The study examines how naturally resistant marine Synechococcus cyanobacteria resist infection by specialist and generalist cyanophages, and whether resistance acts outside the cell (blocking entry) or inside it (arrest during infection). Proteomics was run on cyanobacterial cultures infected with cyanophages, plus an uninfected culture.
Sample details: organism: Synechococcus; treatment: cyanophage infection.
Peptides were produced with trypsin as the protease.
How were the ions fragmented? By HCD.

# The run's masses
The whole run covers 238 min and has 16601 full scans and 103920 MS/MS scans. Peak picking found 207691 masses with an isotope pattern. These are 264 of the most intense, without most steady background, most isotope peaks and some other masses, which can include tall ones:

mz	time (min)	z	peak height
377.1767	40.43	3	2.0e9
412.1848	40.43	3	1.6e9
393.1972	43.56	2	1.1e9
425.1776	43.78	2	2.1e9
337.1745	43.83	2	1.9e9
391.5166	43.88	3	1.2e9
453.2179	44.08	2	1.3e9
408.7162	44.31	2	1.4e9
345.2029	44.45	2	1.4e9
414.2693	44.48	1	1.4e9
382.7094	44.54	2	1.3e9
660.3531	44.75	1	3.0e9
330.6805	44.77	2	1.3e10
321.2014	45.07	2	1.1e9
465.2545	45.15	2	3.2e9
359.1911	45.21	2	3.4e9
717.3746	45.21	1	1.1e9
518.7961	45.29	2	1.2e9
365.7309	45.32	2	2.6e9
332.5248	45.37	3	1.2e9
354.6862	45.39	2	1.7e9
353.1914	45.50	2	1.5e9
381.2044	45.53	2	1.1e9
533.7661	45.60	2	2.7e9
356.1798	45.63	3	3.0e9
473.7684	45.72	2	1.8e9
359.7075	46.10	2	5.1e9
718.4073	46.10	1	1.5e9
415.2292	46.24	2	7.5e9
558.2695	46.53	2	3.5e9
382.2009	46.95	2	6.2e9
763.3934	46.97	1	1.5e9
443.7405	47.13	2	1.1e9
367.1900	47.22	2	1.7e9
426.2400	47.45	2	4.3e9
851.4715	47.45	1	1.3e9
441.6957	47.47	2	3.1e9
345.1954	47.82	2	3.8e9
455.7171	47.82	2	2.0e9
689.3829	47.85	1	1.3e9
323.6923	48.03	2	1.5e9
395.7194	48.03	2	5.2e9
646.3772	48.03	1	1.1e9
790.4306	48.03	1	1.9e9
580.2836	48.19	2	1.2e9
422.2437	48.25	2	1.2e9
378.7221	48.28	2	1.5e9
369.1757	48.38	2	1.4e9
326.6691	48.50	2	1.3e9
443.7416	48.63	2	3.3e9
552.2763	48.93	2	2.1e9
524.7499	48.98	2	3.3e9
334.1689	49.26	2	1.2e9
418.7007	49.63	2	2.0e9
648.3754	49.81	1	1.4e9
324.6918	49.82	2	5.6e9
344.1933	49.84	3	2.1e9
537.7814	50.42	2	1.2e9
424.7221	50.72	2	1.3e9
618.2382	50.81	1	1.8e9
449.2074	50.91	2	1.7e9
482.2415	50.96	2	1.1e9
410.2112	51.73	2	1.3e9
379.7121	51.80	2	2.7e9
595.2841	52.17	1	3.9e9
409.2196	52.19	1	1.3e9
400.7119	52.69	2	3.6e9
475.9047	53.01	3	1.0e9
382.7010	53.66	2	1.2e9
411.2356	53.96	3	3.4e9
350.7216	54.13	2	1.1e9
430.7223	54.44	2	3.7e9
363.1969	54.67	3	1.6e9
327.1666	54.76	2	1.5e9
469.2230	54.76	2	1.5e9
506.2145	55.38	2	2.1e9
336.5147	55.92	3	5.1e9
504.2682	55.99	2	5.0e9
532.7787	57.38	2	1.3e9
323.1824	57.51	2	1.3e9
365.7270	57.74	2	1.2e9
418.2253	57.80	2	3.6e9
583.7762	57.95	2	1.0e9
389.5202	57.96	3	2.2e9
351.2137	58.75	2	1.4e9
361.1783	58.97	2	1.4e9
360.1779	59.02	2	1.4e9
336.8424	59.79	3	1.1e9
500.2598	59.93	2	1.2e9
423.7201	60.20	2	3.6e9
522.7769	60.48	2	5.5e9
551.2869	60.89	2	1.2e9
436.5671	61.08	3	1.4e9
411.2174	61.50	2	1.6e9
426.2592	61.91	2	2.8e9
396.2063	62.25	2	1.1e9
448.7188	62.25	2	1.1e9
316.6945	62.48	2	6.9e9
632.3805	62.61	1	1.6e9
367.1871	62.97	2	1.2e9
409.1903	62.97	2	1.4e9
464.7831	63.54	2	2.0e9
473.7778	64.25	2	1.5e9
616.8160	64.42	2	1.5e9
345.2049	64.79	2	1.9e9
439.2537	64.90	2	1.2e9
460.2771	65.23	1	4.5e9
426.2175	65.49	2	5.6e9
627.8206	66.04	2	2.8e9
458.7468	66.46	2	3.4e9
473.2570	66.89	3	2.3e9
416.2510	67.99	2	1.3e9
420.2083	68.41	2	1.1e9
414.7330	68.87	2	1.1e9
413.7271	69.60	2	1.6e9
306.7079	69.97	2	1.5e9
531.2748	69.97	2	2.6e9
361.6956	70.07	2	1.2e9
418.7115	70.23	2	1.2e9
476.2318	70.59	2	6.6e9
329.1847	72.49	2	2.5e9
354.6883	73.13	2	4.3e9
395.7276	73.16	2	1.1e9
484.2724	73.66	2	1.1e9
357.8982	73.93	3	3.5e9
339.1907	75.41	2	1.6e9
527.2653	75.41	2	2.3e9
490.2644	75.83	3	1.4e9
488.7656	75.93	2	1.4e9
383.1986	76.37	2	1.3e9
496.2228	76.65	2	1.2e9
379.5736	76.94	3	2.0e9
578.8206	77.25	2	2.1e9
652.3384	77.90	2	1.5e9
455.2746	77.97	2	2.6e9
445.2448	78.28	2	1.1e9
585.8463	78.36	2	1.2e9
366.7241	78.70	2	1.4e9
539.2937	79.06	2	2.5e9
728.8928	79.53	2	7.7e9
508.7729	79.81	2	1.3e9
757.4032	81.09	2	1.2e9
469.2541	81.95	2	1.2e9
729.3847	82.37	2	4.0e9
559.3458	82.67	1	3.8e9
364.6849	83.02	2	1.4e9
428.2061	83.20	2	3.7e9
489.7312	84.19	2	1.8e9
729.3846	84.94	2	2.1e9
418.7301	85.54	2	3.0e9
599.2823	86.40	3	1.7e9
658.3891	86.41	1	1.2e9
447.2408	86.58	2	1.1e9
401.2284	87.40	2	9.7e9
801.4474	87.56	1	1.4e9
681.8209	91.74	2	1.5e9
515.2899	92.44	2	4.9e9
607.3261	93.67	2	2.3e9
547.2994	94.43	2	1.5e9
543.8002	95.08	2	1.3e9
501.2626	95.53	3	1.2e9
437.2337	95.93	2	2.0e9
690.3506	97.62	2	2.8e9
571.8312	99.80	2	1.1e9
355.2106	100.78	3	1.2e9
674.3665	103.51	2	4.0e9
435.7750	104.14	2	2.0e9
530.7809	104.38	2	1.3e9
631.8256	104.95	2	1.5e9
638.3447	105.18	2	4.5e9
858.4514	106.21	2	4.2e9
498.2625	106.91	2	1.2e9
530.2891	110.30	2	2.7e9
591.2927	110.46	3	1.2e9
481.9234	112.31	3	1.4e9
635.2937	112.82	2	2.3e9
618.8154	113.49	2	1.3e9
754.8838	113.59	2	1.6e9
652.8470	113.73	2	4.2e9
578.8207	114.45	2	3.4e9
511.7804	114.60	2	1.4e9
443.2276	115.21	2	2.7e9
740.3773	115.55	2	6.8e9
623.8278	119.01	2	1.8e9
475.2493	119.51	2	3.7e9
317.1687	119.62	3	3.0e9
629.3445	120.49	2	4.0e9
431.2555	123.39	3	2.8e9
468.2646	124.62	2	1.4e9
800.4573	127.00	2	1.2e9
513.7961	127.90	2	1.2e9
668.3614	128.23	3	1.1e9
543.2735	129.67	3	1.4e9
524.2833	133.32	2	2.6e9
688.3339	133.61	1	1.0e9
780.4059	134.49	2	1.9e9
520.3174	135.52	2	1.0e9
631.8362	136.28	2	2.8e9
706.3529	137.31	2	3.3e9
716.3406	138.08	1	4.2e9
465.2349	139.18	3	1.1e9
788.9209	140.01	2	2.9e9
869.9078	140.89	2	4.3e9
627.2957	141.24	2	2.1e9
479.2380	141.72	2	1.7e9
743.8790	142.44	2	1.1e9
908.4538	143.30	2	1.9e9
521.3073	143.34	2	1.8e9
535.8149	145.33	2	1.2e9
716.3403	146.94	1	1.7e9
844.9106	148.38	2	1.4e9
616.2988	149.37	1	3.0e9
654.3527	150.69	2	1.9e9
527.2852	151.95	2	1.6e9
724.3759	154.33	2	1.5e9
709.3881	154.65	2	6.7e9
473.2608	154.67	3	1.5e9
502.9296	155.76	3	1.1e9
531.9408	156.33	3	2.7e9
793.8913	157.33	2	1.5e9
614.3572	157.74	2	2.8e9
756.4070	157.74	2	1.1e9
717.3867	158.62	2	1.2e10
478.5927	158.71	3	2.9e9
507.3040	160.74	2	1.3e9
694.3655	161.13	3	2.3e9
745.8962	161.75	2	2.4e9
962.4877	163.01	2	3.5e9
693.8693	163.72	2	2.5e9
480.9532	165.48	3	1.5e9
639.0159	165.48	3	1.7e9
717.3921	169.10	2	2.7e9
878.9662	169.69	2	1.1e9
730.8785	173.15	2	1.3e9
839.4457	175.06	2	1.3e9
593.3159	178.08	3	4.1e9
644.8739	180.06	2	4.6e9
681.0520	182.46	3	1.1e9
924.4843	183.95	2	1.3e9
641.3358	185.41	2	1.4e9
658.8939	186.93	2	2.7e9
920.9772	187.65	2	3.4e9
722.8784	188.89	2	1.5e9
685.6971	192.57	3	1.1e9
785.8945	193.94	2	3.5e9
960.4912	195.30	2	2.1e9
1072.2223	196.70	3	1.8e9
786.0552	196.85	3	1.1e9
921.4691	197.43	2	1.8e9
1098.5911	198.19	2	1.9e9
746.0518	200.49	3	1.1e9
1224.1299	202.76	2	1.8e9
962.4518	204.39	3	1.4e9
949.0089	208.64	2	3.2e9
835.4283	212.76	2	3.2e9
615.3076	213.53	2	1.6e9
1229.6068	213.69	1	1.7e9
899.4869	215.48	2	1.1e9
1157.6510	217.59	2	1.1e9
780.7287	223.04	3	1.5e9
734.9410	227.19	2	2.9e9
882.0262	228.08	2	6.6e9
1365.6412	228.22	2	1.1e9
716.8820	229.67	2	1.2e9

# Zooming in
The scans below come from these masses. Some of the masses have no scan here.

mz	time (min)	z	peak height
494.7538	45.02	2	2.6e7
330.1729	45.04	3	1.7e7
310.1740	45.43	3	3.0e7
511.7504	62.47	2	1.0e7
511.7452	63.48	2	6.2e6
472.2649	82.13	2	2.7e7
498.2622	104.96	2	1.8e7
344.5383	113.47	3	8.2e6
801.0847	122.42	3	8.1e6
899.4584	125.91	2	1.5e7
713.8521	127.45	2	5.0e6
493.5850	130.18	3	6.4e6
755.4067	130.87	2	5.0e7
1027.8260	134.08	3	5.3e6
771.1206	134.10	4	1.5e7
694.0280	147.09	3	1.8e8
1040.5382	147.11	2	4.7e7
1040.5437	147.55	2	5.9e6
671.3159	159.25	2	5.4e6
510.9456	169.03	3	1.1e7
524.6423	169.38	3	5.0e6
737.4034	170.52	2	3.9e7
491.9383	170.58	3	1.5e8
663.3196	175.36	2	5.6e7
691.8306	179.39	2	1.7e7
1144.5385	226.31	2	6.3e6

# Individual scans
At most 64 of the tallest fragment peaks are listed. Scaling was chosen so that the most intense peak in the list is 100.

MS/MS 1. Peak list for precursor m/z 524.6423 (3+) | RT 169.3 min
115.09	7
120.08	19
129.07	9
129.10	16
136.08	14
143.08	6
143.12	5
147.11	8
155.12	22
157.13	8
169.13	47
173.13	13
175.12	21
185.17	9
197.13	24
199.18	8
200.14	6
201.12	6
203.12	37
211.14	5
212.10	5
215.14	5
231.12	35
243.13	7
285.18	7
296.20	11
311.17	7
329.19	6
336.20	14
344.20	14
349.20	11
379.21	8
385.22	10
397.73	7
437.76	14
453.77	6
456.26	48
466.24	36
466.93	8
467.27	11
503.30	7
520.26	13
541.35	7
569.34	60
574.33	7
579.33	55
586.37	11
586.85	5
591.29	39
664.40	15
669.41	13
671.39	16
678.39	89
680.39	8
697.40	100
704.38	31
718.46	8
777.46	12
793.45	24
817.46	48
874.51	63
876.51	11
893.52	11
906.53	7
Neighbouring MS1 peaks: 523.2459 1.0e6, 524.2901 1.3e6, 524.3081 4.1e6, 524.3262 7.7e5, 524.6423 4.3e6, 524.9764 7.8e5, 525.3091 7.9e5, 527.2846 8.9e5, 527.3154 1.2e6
Marked peaks:
mz,ion
120.08,immonium F
169.13,int(PV-CO)
173.13,int(IS-CO)
175.12,y1
197.13,int(PV)
201.12,int(IS)
285.18,b5++
296.20,int(PVV)
349.20,b6++
379.21,y3
385.22,b3
397.73,b7++
437.76,y8++
456.26,b4
466.24,y4
541.35,a5
569.34,b5
579.33,y5
669.41,a6
678.39,y6
697.40,b6
777.46,y7
874.51,y8
893.52,b8
Hits: {"RLDALQPVVISFGR isolated at M+1": 0.99}

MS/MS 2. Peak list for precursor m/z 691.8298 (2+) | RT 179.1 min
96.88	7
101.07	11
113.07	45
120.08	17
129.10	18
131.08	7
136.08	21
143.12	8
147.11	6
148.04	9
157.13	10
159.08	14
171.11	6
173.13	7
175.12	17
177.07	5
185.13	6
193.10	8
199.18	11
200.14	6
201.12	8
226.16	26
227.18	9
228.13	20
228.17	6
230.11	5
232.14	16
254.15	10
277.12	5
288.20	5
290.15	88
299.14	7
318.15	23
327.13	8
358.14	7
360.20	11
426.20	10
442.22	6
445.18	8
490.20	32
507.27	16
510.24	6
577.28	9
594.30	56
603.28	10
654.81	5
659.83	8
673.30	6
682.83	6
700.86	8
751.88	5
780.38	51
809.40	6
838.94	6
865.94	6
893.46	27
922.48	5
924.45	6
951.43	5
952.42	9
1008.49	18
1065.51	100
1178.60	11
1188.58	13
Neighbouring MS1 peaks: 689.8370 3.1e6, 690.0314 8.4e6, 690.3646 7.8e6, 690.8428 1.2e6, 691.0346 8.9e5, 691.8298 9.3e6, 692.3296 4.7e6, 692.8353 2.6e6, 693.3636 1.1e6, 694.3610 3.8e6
Marked peaks:
mz,ion
101.07,immonium Q
120.08,immonium F
143.12,int(LG-CO)
171.11,int(LG)
175.12,y1
177.07,a1
232.14,y2
254.15,b2-CH4SO
290.15,a2
318.15,b2
360.20,y3
426.20,b4-CH4SO
490.20,b4
507.27,y4
577.28,y5-NH3
594.30,y5
603.28,b5
659.83,parent-CH4SO++
682.83,parent-H2O++
780.38,y6
893.46,y7
1008.49,y8
1065.51,y9
1178.60,y10
Hits: {"[Carbamidomethyl]-M[Oxidation]LGDLWSFQGR": 0.90}

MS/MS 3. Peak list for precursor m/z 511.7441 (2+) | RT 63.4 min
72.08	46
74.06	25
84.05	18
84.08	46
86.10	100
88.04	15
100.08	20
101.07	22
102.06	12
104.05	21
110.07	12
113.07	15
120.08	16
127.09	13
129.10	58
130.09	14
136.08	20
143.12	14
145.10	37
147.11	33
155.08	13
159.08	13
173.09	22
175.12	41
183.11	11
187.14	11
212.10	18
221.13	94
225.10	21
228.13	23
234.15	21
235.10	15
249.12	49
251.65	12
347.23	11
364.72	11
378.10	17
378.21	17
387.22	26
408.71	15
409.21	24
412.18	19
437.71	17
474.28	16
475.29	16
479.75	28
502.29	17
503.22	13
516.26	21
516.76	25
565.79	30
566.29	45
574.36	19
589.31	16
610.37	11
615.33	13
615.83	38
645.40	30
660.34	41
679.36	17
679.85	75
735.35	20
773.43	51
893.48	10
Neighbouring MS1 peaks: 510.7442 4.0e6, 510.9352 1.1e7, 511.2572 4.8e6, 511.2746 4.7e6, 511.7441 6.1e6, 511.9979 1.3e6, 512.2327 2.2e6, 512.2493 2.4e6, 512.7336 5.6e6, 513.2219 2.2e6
Marked peaks:
mz,ion
72.08,immonium V
84.05,immonium Q-NH3
84.08,immonium K-NH3
86.10,immonium L/I
88.04,a1
101.07,immonium Q
104.05,immonium M
129.10,y1-H2O
130.09,y1-NH3
147.11,y1
234.15,y2
347.23,y3
378.10,b3
475.29,y4
479.75,parent-CH4SO++
574.36,y5
645.40,y6
Hits: {"DDM[Oxidation]AVQISK": 0.99}

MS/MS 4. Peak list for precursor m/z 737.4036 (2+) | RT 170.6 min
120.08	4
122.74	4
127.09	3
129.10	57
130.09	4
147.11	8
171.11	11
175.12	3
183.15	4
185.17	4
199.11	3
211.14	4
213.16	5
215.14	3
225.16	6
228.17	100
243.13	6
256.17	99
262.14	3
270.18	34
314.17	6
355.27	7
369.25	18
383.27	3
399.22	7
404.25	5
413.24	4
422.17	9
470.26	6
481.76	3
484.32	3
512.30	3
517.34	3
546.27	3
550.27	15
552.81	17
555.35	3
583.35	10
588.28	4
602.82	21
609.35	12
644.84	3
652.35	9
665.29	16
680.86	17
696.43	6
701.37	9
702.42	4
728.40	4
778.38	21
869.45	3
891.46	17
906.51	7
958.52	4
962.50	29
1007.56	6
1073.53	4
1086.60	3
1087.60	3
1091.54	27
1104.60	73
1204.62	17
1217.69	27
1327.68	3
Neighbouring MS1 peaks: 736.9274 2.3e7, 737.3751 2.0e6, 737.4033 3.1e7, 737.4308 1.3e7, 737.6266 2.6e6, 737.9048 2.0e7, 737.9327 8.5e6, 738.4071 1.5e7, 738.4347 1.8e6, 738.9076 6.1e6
Marked peaks:
mz,ion
129.10,y1-H2O
130.09,y1-NH3
147.11,y1
171.11,b2
262.14,y2
270.18,b3
314.17,int(LEA)
355.27,a4
383.27,b4
399.22,int(GVLE)
413.24,int(VLEA)
422.17,y3
481.76,y8++
512.30,b5
546.27,y9++
550.27,y4
555.35,a6
583.35,b6
602.82,y10++
652.35,y11++
665.29,y5
680.86,y12++
696.43,b7
728.40,parent-H2O++
778.38,y6
891.46,y7
962.50,y8
1073.53,y9-H2O
1091.54,y9
1204.62,y10
1327.68,b12
Hits: {"IGVLEALIDKC[Carbamidomethyl]DK": 0.99}

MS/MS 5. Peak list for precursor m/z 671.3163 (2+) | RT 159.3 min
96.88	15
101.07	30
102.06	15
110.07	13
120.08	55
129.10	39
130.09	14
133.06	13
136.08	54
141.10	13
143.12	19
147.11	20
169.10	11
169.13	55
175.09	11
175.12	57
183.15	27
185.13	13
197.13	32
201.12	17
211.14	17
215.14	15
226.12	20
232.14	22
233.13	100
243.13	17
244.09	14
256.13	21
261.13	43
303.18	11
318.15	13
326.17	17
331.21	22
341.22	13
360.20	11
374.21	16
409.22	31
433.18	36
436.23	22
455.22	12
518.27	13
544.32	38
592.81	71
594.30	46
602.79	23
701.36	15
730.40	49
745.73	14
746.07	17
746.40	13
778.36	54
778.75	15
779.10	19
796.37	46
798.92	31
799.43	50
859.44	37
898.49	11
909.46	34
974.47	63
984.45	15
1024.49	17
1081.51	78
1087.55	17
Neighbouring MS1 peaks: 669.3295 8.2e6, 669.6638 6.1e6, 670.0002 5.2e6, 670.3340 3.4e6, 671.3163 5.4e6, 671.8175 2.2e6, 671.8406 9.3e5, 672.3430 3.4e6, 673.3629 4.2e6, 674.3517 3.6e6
Relative to scan 2, this peptide measures about 41.03 Da lighter. The peaks in common include that scan's y1, y2, y3 and y5. Moved by the same mass: scan 2's y9 to 1024.49 (y8 here).
Marked peaks:
mz,ion
101.07,immonium Q
120.08,immonium F
175.12,y1
197.13,b2-CH4SO
232.14,y2
233.13,a2
261.13,b2
318.15,b3
360.20,y3
433.18,b4
594.30,y5
778.36,y6-H2O
796.37,y6
909.46,y7
1024.49,y8
1081.51,y9
Hits: {"M[Oxidation]LGDLW[Oxidation]SFQGR": 0.90}

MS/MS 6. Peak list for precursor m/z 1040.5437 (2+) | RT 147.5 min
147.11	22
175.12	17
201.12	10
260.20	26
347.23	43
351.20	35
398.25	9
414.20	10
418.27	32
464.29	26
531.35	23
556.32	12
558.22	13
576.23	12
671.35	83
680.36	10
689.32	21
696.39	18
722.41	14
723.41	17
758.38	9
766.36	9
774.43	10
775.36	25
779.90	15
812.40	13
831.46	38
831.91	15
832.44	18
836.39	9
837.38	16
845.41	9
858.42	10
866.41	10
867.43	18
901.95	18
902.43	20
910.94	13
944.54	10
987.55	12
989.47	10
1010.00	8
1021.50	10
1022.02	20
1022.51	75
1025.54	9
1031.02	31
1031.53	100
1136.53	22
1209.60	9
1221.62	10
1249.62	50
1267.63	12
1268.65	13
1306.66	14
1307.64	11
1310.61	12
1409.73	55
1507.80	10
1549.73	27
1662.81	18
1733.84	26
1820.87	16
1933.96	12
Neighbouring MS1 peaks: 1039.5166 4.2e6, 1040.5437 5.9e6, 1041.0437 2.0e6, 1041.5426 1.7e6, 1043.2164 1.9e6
Marked peaks:
mz,ion
147.11,y1
201.12,int(SL)
260.20,y2
347.23,y3
398.25,b4
418.27,y4
531.35,y5
556.32,b6
671.35,b7
758.38,b8
766.36,b17-H2O++
774.43,y8
775.36,b17++
831.46,y9
831.91,b18++
845.41,b9
858.42,b19-H2O++
867.43,b19++
902.43,b10
910.94,b20++
944.54,y10
989.47,b11
1031.53,parent-H2O++
1136.53,b12
1221.62,a13
1249.62,b13
1409.73,y15
1549.73,b17
1662.81,b18
1733.84,b19
1820.87,b20
1933.96,b21
Hits: {"RAAVSADSSGSFIGGGELASLK": 0.99}

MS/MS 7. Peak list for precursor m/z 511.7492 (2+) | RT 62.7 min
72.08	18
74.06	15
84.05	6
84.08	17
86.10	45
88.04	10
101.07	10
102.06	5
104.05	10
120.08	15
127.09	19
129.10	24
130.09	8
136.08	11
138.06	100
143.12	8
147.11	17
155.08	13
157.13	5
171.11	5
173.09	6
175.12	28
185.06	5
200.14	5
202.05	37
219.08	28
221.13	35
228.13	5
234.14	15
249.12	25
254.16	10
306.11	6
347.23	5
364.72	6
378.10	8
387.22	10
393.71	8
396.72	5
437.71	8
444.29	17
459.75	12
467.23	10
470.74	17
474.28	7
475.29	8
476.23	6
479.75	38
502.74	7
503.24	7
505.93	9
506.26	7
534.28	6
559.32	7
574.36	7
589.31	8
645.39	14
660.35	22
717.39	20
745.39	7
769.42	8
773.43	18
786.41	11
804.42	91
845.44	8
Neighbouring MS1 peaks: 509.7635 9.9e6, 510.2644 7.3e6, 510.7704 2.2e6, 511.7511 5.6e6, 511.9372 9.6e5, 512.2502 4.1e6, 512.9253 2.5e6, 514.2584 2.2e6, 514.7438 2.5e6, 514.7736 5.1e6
Same precursor as scan 3. The peaks in common include scan 3's b3, y1, y2, y3, y4, y5 and y6.
Marked peaks:
mz,ion
72.08,immonium V
84.05,immonium Q-NH3
84.08,immonium K-NH3
86.10,immonium L/I
88.04,a1
101.07,immonium Q
104.05,immonium M
129.10,y1-H2O
130.09,y1-NH3
147.11,y1
234.14,y2
347.23,y3
364.72,y7-CH4SO++
378.10,b3
396.72,y7++
475.29,y4
502.74,parent-H2O++
503.24,parent-H2O++ isotope
574.36,y5
645.39,y6
Hits: {"DDM[Oxidation]AVQISK": 0.90}

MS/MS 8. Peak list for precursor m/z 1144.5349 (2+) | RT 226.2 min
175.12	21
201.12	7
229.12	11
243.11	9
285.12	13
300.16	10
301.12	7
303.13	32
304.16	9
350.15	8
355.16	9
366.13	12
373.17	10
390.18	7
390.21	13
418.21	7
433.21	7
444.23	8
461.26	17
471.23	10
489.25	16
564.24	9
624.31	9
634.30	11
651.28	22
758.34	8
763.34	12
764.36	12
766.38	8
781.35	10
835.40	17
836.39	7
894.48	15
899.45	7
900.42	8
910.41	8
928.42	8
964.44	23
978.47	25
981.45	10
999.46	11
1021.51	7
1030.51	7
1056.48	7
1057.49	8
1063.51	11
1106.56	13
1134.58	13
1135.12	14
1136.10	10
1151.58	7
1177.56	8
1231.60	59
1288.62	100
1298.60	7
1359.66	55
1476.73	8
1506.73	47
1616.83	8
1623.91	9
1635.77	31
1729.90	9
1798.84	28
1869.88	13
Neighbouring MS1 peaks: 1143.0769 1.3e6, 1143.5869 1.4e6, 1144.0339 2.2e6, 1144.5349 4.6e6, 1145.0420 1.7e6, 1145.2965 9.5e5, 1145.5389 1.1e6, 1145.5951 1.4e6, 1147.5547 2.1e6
Marked peaks:
mz,ion
175.12,y1
201.12,int(LS)
229.12,int(VE)
300.16,int(AVE)
304.16,y2
390.21,a5
418.21,b5
433.21,y3
471.23,b6-H2O
489.25,b6
564.24,y4
634.30,b7-H2O
651.28,y5
763.34,b8-H2O
764.36,y6
781.35,b8
835.40,y7
910.41,b9-H2O
928.42,b9
964.44,y8
981.45,b10-H2O
999.46,b10
1056.48,b11
1057.49,b11 isotope
1063.51,y9
1231.60,y11
1288.62,y12
1359.66,y13
1506.73,y14
1635.77,y15
1798.84,y16
1869.88,y17
Hits: {"GGVGFAYEFAGPAVEALSMEER isolated at M+1": 0.90}

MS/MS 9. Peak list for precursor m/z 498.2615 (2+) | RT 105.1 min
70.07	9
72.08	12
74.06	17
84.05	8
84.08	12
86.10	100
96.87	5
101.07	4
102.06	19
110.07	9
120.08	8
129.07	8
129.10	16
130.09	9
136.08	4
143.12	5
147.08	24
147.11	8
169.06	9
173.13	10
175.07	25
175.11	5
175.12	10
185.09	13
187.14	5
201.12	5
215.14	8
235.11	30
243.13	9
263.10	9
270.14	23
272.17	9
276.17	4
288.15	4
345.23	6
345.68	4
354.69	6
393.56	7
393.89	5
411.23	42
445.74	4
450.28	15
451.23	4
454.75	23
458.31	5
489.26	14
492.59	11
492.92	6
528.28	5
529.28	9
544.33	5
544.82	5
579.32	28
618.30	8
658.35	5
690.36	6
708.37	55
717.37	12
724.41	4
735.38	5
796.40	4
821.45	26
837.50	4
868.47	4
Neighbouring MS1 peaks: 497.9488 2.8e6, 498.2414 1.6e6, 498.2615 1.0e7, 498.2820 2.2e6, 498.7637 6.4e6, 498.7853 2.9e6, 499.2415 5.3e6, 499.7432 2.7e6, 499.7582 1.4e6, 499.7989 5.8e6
Marked peaks:
mz,ion
84.05,immonium E-H2O
84.08,immonium K-NH3
86.10,immonium L/I
102.06,immonium E
120.08,immonium F
129.10,y1-H2O
130.09,y1-NH3
147.08,a2
147.11,y1
173.13,int(SL-CO)
175.07,b2
201.12,int(SL)
215.14,int(LE-CO)
243.13,int(LE)
270.14,b3-H2O
288.15,b3
345.68,y5-H2O++
354.69,y5++
411.23,y6++
445.74,y7-H2O++
450.28,y3
454.75,y7++
489.26,parent-H2O++
579.32,y4
690.36,y5-H2O
708.37,y5
821.45,y6
Hits: {"SSLEEFRK": 0.99}

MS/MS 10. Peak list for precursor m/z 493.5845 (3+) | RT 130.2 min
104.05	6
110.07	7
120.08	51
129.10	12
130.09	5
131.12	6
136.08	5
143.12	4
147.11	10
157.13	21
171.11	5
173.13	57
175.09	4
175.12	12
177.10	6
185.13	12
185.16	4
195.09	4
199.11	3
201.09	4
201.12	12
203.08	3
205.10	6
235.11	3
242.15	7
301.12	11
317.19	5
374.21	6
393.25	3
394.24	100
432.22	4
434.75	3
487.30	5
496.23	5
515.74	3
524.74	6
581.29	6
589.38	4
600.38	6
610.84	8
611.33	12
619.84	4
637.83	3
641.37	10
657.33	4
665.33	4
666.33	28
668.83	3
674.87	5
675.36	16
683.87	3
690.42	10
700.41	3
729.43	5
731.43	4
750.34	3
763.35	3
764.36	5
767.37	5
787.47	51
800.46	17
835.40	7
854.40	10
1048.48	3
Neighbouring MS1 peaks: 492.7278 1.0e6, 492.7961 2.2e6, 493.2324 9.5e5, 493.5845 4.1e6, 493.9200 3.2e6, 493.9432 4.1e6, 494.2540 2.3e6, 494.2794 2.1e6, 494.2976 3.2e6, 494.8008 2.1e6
Marked peaks:
mz,ion
110.07,immonium H
120.08,immonium F
175.12,y1
177.10,a2
205.10,b2
317.19,y3
432.22,y4
496.23,y9++
515.74,y10-H2O++
524.74,y10++
581.29,y11++
637.83,y12++
657.33,y13-H2O++
750.34,y7-NH3
767.37,y7
854.40,y8
1048.48,y10
Hits: {"FGLIGHSTSFDAAR": 0.99}

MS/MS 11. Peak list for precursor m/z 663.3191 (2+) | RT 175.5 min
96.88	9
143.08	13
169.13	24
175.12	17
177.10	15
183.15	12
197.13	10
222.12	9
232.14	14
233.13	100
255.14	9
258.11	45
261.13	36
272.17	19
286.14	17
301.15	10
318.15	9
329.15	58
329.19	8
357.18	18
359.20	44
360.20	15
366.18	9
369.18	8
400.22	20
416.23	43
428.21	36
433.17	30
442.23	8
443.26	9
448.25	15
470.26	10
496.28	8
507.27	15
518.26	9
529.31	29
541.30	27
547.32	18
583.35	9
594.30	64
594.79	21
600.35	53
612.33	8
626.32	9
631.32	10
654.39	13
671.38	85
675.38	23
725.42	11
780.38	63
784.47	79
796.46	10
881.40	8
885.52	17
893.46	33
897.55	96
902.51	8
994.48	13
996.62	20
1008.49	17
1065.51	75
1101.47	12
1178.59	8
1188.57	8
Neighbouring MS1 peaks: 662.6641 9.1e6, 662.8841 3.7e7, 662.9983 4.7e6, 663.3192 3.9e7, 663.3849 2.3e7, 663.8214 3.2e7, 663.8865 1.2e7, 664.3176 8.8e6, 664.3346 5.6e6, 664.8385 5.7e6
Relative to scan 5, this peptide measures about 15.99 Da lighter. Recurring here: scan 5's b2, b3, b4, y1, y2, y3 and y5. Shifted by that mass: that scan's y6 to 780.38, y7 to 893.46, y8 to 1008.49, y9 to 1065.51.
Marked peaks:
mz,ion
175.12,y1
197.13,b2-CH4SO
232.14,y2
233.13,a2
261.13,b2
286.14,int(LGD)
318.15,b3
360.20,y3
369.18,b4-CH4SO
433.17,b4
507.27,y4
594.30,y5
631.32,parent-CH4SO++
780.38,y6
893.46,y7
1008.49,y8
1065.51,y9
1178.59,y10
Hits: {"M[Oxidation]LGDLWSFQGR": 0.99}
Probable co-eluting peptide: AADAVLLAAIGSPR, 2+, precursor 662.88. Ions: b2 143.08, b3 258.11, y2 272.17, b4 329.15, y3 359.20, y4 416.23, b5 428.21, y5 529.31, b6 541.30, y6 600.35, y7 671.38, b8 725.42, y8 784.47, b9 796.46, y9 897.55, y10 996.62

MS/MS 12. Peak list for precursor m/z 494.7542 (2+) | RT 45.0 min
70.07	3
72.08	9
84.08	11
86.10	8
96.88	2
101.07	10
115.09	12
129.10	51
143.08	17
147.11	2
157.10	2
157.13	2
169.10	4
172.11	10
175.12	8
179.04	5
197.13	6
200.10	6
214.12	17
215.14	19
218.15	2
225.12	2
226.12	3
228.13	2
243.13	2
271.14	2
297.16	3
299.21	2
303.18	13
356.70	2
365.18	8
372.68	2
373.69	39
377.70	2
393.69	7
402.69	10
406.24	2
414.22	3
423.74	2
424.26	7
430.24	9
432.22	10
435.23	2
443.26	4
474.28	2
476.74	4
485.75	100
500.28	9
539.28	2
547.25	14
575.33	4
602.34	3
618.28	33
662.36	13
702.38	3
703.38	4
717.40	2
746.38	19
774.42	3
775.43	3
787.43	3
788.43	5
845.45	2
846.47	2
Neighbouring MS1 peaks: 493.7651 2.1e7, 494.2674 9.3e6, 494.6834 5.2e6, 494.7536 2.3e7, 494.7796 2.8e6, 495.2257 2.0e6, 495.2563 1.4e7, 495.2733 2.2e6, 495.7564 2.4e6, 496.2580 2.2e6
Marked peaks:
mz,ion
84.08,immonium K-NH3
86.10,immonium L/I
101.07,immonium Q
175.12,y1
215.14,a2
225.12,b2-H2O
243.13,b2
303.18,y2
365.18,y6-NH3++
373.69,y6++
424.26,b4-H2O
430.24,y7++
432.22,y3
485.75,parent-H2O++
539.28,b5-H2O
547.25,y4
618.28,y5
746.38,y6
Hits: {"EIKADEQR": 0.90}

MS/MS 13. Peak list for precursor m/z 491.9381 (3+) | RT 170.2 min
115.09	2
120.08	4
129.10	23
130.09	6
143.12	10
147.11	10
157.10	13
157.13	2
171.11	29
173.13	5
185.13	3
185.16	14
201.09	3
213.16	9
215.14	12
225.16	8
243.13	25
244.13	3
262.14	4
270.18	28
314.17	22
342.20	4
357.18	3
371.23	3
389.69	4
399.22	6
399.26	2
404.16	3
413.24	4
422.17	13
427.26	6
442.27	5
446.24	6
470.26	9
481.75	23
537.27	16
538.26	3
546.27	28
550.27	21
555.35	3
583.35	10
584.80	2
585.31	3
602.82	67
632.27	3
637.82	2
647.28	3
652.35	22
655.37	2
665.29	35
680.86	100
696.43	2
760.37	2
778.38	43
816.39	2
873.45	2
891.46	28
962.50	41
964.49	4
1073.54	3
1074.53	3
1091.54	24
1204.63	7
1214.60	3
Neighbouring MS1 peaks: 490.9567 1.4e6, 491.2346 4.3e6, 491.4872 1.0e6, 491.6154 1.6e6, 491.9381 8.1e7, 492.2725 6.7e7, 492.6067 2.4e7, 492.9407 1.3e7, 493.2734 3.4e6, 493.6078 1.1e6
The same neutral mass as scan 4, at another charge and at about the same time. The peaks in common include scan 4's y8, y8++, y9, y9++, y10, y10++, y11++ and y12++.
Marked peaks:
mz,ion
129.10,y1-H2O
130.09,y1-NH3
143.12,a2
147.11,y1
157.10,int(GV)
157.13,int(AL-CO)
171.11,b2
185.13,int(AL)
185.16,int(VL-CO)
201.09,int(EA)
213.16,int(VL)
215.14,int(LE-CO)
243.13,int(LE)
262.14,y2
270.18,b3
314.17,int(LEA)
342.20,int(VLE)
389.69,y6++
404.16,y3-H2O
413.24,int(VLEA)
422.17,y3
427.26,int(LEAL)
446.24,y7++
481.75,y8++
537.27,y9-H2O++
546.27,y9++
550.27,y4
555.35,a6
583.35,b6
602.82,y10++
647.28,y5-H2O
652.35,y11++
665.29,y5
680.86,y12++
696.43,b7
760.37,y6-H2O
778.38,y6
873.45,y7-H2O
891.46,y7
962.50,y8
1091.54,y9
1204.63,y10
Hits: {"IGVLEALIDKC[Carbamidomethyl]DK": 0.99}

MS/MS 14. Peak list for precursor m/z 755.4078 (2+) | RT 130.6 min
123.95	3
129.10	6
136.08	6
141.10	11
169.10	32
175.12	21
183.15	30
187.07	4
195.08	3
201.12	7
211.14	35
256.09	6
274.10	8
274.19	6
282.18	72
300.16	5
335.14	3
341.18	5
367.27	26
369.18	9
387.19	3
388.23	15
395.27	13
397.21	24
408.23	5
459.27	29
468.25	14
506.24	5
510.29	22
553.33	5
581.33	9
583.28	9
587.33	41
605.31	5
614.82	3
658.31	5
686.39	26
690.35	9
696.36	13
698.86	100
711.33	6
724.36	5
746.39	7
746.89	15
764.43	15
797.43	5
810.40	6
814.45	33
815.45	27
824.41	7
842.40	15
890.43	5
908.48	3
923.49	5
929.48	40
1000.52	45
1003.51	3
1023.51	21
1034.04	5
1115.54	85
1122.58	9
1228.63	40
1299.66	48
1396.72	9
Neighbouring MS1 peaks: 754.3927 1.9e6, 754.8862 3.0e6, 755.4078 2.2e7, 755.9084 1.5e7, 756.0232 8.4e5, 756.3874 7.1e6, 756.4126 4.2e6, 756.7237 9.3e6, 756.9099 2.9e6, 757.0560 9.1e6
Marked peaks:
mz,ion
141.10,int(PA-CO)
169.10,int(PA)
175.12,y1
183.15,a2
187.07,int(DA)
211.14,b2
274.19,y2
282.18,b3
300.16,int(ALD)
367.27,a4
388.23,y3
395.27,b4
397.21,int(PALD)
459.27,y4
468.25,int(PALDA)
510.29,b5
553.33,a6
581.33,b6
583.28,int(PALDAD)
587.33,y5
614.82,y11++
686.39,y6
690.35,y13-NH3++
696.36,b7
698.86,y13++
746.39,parent-H2O++
746.89,parent-NH3++
797.43,y7-NH3
814.45,y7
923.49,b9
929.48,y8
1000.52,y9
1115.54,y10
1122.58,b11
1228.63,y11
1299.66,y12
1396.72,y13
Hits: {"LPALDADQVQANVR": 0.99}

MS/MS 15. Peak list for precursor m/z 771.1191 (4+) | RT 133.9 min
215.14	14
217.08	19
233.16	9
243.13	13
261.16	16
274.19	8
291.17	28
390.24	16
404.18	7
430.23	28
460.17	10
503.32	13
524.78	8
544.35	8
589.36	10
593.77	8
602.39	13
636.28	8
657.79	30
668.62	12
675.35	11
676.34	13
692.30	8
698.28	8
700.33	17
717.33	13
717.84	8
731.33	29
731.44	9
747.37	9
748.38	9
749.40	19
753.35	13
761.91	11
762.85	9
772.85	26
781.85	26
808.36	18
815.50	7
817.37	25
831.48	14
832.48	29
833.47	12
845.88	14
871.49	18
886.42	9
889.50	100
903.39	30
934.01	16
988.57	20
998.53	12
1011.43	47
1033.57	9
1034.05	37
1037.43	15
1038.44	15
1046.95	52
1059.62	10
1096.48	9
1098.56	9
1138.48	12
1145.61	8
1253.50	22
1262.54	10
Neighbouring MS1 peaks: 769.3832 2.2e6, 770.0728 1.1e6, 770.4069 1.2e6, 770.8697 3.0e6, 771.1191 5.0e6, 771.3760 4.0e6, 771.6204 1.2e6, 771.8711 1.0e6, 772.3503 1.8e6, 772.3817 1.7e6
Marked peaks:
mz,ion
217.08,int(DT)
291.17,y3
390.24,y4
503.32,y5
593.77,b10++
602.39,y6
636.28,b17+++
657.79,b11++
731.33,b12++
731.44,y7
772.85,b13-H2O++
781.85,b13++
808.36,b14-H2O++
817.37,b14++
832.48,y8
845.88,b15++
871.49,y9-H2O
886.42,b7
889.50,y9
903.39,b16++
988.57,y10
1011.43,b18++
1038.44,b19-NH3++
1046.95,b19++
1059.62,y11
1096.48,b20++
Hits: {"RSFEQTHGENQFTAGDTDAVGTEVLVSGK isolated at M+1": 0.99}

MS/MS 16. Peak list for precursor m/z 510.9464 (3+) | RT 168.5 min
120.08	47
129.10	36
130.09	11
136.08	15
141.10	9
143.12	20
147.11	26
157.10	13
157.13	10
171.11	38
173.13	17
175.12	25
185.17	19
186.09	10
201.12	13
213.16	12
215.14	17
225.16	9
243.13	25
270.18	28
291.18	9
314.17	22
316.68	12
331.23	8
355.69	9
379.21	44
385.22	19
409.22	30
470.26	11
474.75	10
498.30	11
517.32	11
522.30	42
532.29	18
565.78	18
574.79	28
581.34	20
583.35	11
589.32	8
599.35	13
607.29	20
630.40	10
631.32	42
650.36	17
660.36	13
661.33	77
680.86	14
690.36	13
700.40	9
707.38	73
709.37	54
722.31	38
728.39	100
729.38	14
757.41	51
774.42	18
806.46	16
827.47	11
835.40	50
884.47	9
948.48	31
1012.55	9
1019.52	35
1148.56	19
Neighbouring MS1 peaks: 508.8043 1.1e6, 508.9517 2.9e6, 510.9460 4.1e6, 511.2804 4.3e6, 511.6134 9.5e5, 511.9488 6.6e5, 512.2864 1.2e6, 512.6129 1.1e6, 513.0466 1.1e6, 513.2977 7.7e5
Relative to scan 4, the neutral mass is about 57.02 Da heavier. Recurring here: scan 4's b2, b3 and y1. Shifted by that mass: scan 4's y4 to 607.29, y5 to 722.31, y6 to 835.40, y7 to 948.48, y8 to 1019.52.
Marked peaks:
mz,ion
129.10,y1-H2O
130.09,y1-NH3
143.12,a2
147.11,y1
171.11,b2
270.18,b3
314.17,int(LEA)
474.75,y7++
565.78,y9-H2O++
574.79,y9++
607.29,y4
631.32,y10++
680.86,y11++
709.37,y12++
722.31,y5
835.40,y6
948.48,y7
1019.52,y8
1148.56,y9
Hits: {"IGVLEALIDK[Carbamidomethyl]C[Carbamidomethyl]DK": 0.55, "IGVLEALIDKC[Carbamidomethyl]D[Carbamidomethyl]K": 0.15}
Localization is not certain.

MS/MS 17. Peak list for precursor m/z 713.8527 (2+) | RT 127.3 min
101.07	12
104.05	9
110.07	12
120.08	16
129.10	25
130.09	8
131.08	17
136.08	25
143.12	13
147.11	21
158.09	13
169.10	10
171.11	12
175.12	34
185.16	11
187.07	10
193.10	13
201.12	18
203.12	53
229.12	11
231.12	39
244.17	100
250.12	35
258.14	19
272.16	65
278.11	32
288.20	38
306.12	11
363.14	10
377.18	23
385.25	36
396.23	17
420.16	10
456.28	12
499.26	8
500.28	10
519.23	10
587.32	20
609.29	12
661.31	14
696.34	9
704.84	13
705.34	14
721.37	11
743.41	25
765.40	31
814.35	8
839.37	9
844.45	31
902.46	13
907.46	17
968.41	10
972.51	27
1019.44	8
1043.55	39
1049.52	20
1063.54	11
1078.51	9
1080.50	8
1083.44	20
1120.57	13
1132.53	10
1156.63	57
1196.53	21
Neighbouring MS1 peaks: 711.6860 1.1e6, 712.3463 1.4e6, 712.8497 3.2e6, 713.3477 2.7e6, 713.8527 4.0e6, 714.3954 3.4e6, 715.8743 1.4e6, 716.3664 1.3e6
Marked peaks:
mz,ion
101.07,immonium Q
104.05,immonium M
110.07,immonium H
120.08,immonium F
129.10,y1-H2O
130.09,y1-NH3
136.08,immonium Y
147.11,y1
250.12,a2
278.11,b2
377.18,b3
661.31,b5
704.84,parent-NH3++
705.34,parent-NH3++ isotope
765.40,y6
902.46,y7
1049.52,y8
Hits: {"NYVFHPYQMVK isolated at M+1": 0.99}

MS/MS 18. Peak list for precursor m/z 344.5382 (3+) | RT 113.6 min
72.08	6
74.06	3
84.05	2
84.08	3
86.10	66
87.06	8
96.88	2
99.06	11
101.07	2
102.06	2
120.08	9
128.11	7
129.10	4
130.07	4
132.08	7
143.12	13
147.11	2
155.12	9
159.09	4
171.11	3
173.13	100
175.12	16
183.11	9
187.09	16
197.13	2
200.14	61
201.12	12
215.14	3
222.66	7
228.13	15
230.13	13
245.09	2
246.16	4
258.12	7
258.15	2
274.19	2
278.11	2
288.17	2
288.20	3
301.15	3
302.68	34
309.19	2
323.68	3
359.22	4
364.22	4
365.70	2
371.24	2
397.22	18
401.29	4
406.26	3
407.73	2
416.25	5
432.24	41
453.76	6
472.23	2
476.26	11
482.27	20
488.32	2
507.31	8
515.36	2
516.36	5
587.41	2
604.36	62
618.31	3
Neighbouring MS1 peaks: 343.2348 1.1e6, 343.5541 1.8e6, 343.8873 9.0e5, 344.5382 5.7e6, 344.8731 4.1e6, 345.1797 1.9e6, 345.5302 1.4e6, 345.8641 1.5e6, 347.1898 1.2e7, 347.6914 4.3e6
Marked peaks:
mz,ion
74.06,y1++
84.08,immonium K-NH3
86.10,immonium L/I
87.06,immonium N
120.08,immonium F
129.10,y1-H2O
147.11,y1
173.13,a2
183.11,b2-H2O
200.14,int(IN-CO)
201.12,b2
228.13,int(IN)
302.68,y5++
359.22,y6++
407.73,y7-NH3++
416.25,y7++
507.31,y4
604.36,y5
Hits: {"SINLPGFRK": 0.99}

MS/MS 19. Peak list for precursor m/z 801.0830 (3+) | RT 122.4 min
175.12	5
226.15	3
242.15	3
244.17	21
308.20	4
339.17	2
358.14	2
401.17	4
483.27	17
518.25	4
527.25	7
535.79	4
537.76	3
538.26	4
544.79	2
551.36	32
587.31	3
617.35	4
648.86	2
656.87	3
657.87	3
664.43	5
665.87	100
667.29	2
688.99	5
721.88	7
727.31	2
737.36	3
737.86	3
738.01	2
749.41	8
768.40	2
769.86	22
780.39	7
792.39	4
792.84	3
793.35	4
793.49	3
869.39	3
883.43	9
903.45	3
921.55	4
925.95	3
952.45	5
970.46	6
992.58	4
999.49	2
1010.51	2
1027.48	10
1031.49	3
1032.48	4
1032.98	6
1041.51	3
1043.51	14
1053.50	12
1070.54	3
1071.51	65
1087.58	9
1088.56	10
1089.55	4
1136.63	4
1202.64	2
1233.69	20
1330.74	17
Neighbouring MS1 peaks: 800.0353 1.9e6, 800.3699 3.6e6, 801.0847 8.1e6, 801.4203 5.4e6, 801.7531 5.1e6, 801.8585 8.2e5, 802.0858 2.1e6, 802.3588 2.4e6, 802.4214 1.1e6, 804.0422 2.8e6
Marked peaks:
mz,ion
226.15,y2-H2O
244.17,y2
308.20,int(LPP)
339.17,int(PPGS)
401.17,int(PSTD)
483.27,b4
527.25,b10-H2O++
551.36,y5
617.35,y12++
656.87,y13-H2O++
664.43,y6
665.87,y13++
768.40,b7
793.49,y7
883.43,b8
921.55,y8
925.95,b18++
952.45,b9-H2O
970.46,b9
992.58,y9
1043.51,a10
1053.50,b10-H2O
1070.54,b21-H2O++
1071.51,b10
1136.63,y11
1233.69,y12
1330.74,y13
Hits: {"RTPQPSTDSTPPGSAQELPPLPK": 0.99}

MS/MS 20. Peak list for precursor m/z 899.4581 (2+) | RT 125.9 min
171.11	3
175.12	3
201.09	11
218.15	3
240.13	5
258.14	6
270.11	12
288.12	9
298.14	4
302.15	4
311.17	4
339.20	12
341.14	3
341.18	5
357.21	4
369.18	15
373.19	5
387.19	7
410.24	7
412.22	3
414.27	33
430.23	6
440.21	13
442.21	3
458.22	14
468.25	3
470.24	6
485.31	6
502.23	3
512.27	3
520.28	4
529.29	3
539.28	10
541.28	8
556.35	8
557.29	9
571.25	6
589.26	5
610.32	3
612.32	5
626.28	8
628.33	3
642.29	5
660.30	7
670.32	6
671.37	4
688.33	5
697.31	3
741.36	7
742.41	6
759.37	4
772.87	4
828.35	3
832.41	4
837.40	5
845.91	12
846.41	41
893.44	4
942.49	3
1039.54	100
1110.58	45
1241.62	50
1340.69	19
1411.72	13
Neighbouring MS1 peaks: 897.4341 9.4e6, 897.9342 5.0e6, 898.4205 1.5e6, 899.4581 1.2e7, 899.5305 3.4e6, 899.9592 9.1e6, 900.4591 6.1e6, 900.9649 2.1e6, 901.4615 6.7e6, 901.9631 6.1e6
Marked peaks:
mz,ion
171.11,int(VA)
201.09,b2
218.15,y2
240.13,int(APA)
258.14,int(SVA)
270.11,b3-H2O
288.12,b3
298.14,int(PAE)
302.15,int(AVM)
339.20,int(AAPV)
357.21,int(SVAV)
369.18,b4-H2O
373.19,int(AVMA)
387.19,b4
414.27,y4
430.23,a5
440.21,b5-H2O
458.22,b5
485.31,y5
520.28,y11++
529.29,a6
539.28,b6-H2O
556.35,y6
557.29,b6
670.32,b7-H2O
671.37,y7
688.33,b7
741.36,b8-H2O
742.41,y8
759.37,b8
942.49,y10
1039.54,y11
1110.58,y12
1241.62,y13
1340.69,y14
1411.72,y15
Hits: {"AESVAVMAPAEADAAPVAK": 0.99}

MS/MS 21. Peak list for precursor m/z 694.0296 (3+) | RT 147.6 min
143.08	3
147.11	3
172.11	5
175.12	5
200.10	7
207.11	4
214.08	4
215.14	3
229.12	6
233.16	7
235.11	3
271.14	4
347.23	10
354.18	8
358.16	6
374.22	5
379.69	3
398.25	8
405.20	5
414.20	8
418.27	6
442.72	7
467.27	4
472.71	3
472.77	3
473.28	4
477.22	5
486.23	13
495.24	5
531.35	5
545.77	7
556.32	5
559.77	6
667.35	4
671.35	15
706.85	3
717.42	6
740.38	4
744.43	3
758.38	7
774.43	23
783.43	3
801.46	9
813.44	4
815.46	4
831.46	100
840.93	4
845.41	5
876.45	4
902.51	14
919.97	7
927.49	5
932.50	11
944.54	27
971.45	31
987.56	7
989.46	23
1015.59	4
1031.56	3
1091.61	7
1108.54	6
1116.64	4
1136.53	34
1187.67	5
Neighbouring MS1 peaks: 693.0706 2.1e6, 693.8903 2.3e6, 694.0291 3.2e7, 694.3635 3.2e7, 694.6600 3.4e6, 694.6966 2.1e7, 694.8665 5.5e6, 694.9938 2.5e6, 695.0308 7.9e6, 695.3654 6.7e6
Same neutral mass as scan 6, in a different charge state and at about the same time. The peaks in common include scan 6's b12, y1, y3, y4, y5, y8, y9 and y10.
Marked peaks:
mz,ion
143.08,int(AA)
147.11,y1
207.11,int(SF-CO)
235.11,int(SF)
347.23,y3
379.69,b8++
398.25,b4
414.20,b9-H2O++
418.27,y4
442.72,b10-H2O++
472.77,y10++
486.23,b11-H2O++
495.24,b11++
531.35,y5
556.32,b6
559.77,b12-H2O++
671.35,b7
717.42,y7
758.38,b8
774.43,y8
813.44,y9-H2O
831.46,y9
845.41,b9
944.54,y10
971.45,b11-H2O
989.46,b11
1091.61,y11
1108.54,a12
1136.53,b12
Hits: {"RAAVSADSSGSFIGGGELASLK": 0.99}

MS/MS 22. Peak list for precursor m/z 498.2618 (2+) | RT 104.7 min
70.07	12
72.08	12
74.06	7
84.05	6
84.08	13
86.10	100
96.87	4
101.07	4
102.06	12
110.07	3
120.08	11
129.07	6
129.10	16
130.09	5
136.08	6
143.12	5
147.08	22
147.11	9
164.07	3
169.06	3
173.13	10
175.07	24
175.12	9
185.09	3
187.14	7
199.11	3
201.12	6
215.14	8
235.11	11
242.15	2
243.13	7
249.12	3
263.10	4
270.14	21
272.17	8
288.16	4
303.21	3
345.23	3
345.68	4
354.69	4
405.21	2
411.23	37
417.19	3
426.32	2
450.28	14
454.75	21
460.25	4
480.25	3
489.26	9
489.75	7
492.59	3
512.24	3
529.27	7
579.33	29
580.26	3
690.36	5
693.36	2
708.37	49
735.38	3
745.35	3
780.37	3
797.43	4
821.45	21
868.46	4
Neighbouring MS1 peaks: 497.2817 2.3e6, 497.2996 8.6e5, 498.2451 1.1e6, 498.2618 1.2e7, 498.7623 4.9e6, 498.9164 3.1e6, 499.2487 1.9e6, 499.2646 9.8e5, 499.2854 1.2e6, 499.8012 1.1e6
Same precursor as scan 9 and at about the same time. Shared peaks include that scan's y1, y3, y4, y5, y5++, y6, y6++ and y7++.
Marked peaks:
mz,ion
84.05,immonium E-H2O
84.08,immonium K-NH3
86.10,immonium L/I
102.06,immonium E
120.08,immonium F
129.10,y1-H2O
130.09,y1-NH3
147.08,a2
147.11,y1
173.13,int(SL-CO)
175.07,b2
201.12,int(SL)
215.14,int(LE-CO)
243.13,int(LE)
270.14,b3-H2O
288.16,b3
303.21,y2
345.68,y5-H2O++
354.69,y5++
411.23,y6++
417.19,b4
450.28,y3
454.75,y7++
489.26,parent-H2O++
489.75,parent-NH3++
579.33,y4
690.36,y5-H2O
708.37,y5
821.45,y6
Hits: {"SSLEEFRK": 0.99}

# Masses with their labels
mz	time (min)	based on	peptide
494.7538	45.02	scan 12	EIKADEQR
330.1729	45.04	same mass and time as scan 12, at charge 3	EIKADEQR
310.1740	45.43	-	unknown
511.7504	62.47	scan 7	DDM[Oxidation]AVQISK
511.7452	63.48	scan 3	DDM[Oxidation]AVQISK
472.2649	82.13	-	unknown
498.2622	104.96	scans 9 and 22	SSLEEFRK
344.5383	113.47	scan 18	SINLPGFRK
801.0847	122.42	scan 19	RTPQPSTDSTPPGSAQELPPLPK
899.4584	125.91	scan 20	AESVAVMAPAEADAAPVAK
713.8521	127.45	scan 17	NYVFHPYQMVK isolated at M+1
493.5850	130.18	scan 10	FGLIGHSTSFDAAR
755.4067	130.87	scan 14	LPALDADQVQANVR
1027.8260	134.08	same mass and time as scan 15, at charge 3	RSFEQTHGENQFTAGDTDAVGTEVLVSGK isolated at M+1
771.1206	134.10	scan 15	RSFEQTHGENQFTAGDTDAVGTEVLVSGK isolated at M+1
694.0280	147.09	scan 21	RAAVSADSSGSFIGGGELASLK
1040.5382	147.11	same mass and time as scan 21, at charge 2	RAAVSADSSGSFIGGGELASLK
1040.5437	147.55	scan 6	RAAVSADSSGSFIGGGELASLK
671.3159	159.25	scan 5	M[Oxidation]LGDLW[Oxidation]SFQGR
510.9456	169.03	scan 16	IGVLEALIDK[Carbamidomethyl]C[Carbamidomethyl]DK (uncertain)
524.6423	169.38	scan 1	RLDALQPVVISFGR isolated at M+1
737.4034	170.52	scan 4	IGVLEALIDKC[Carbamidomethyl]DK
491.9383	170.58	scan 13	IGVLEALIDKC[Carbamidomethyl]DK
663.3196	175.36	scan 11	M[Oxidation]LGDLWSFQGR
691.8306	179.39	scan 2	[Carbamidomethyl]-M[Oxidation]LGDLWSFQGR
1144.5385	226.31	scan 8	GGVGFAYEFAGPAVEALSMEER isolated at M+1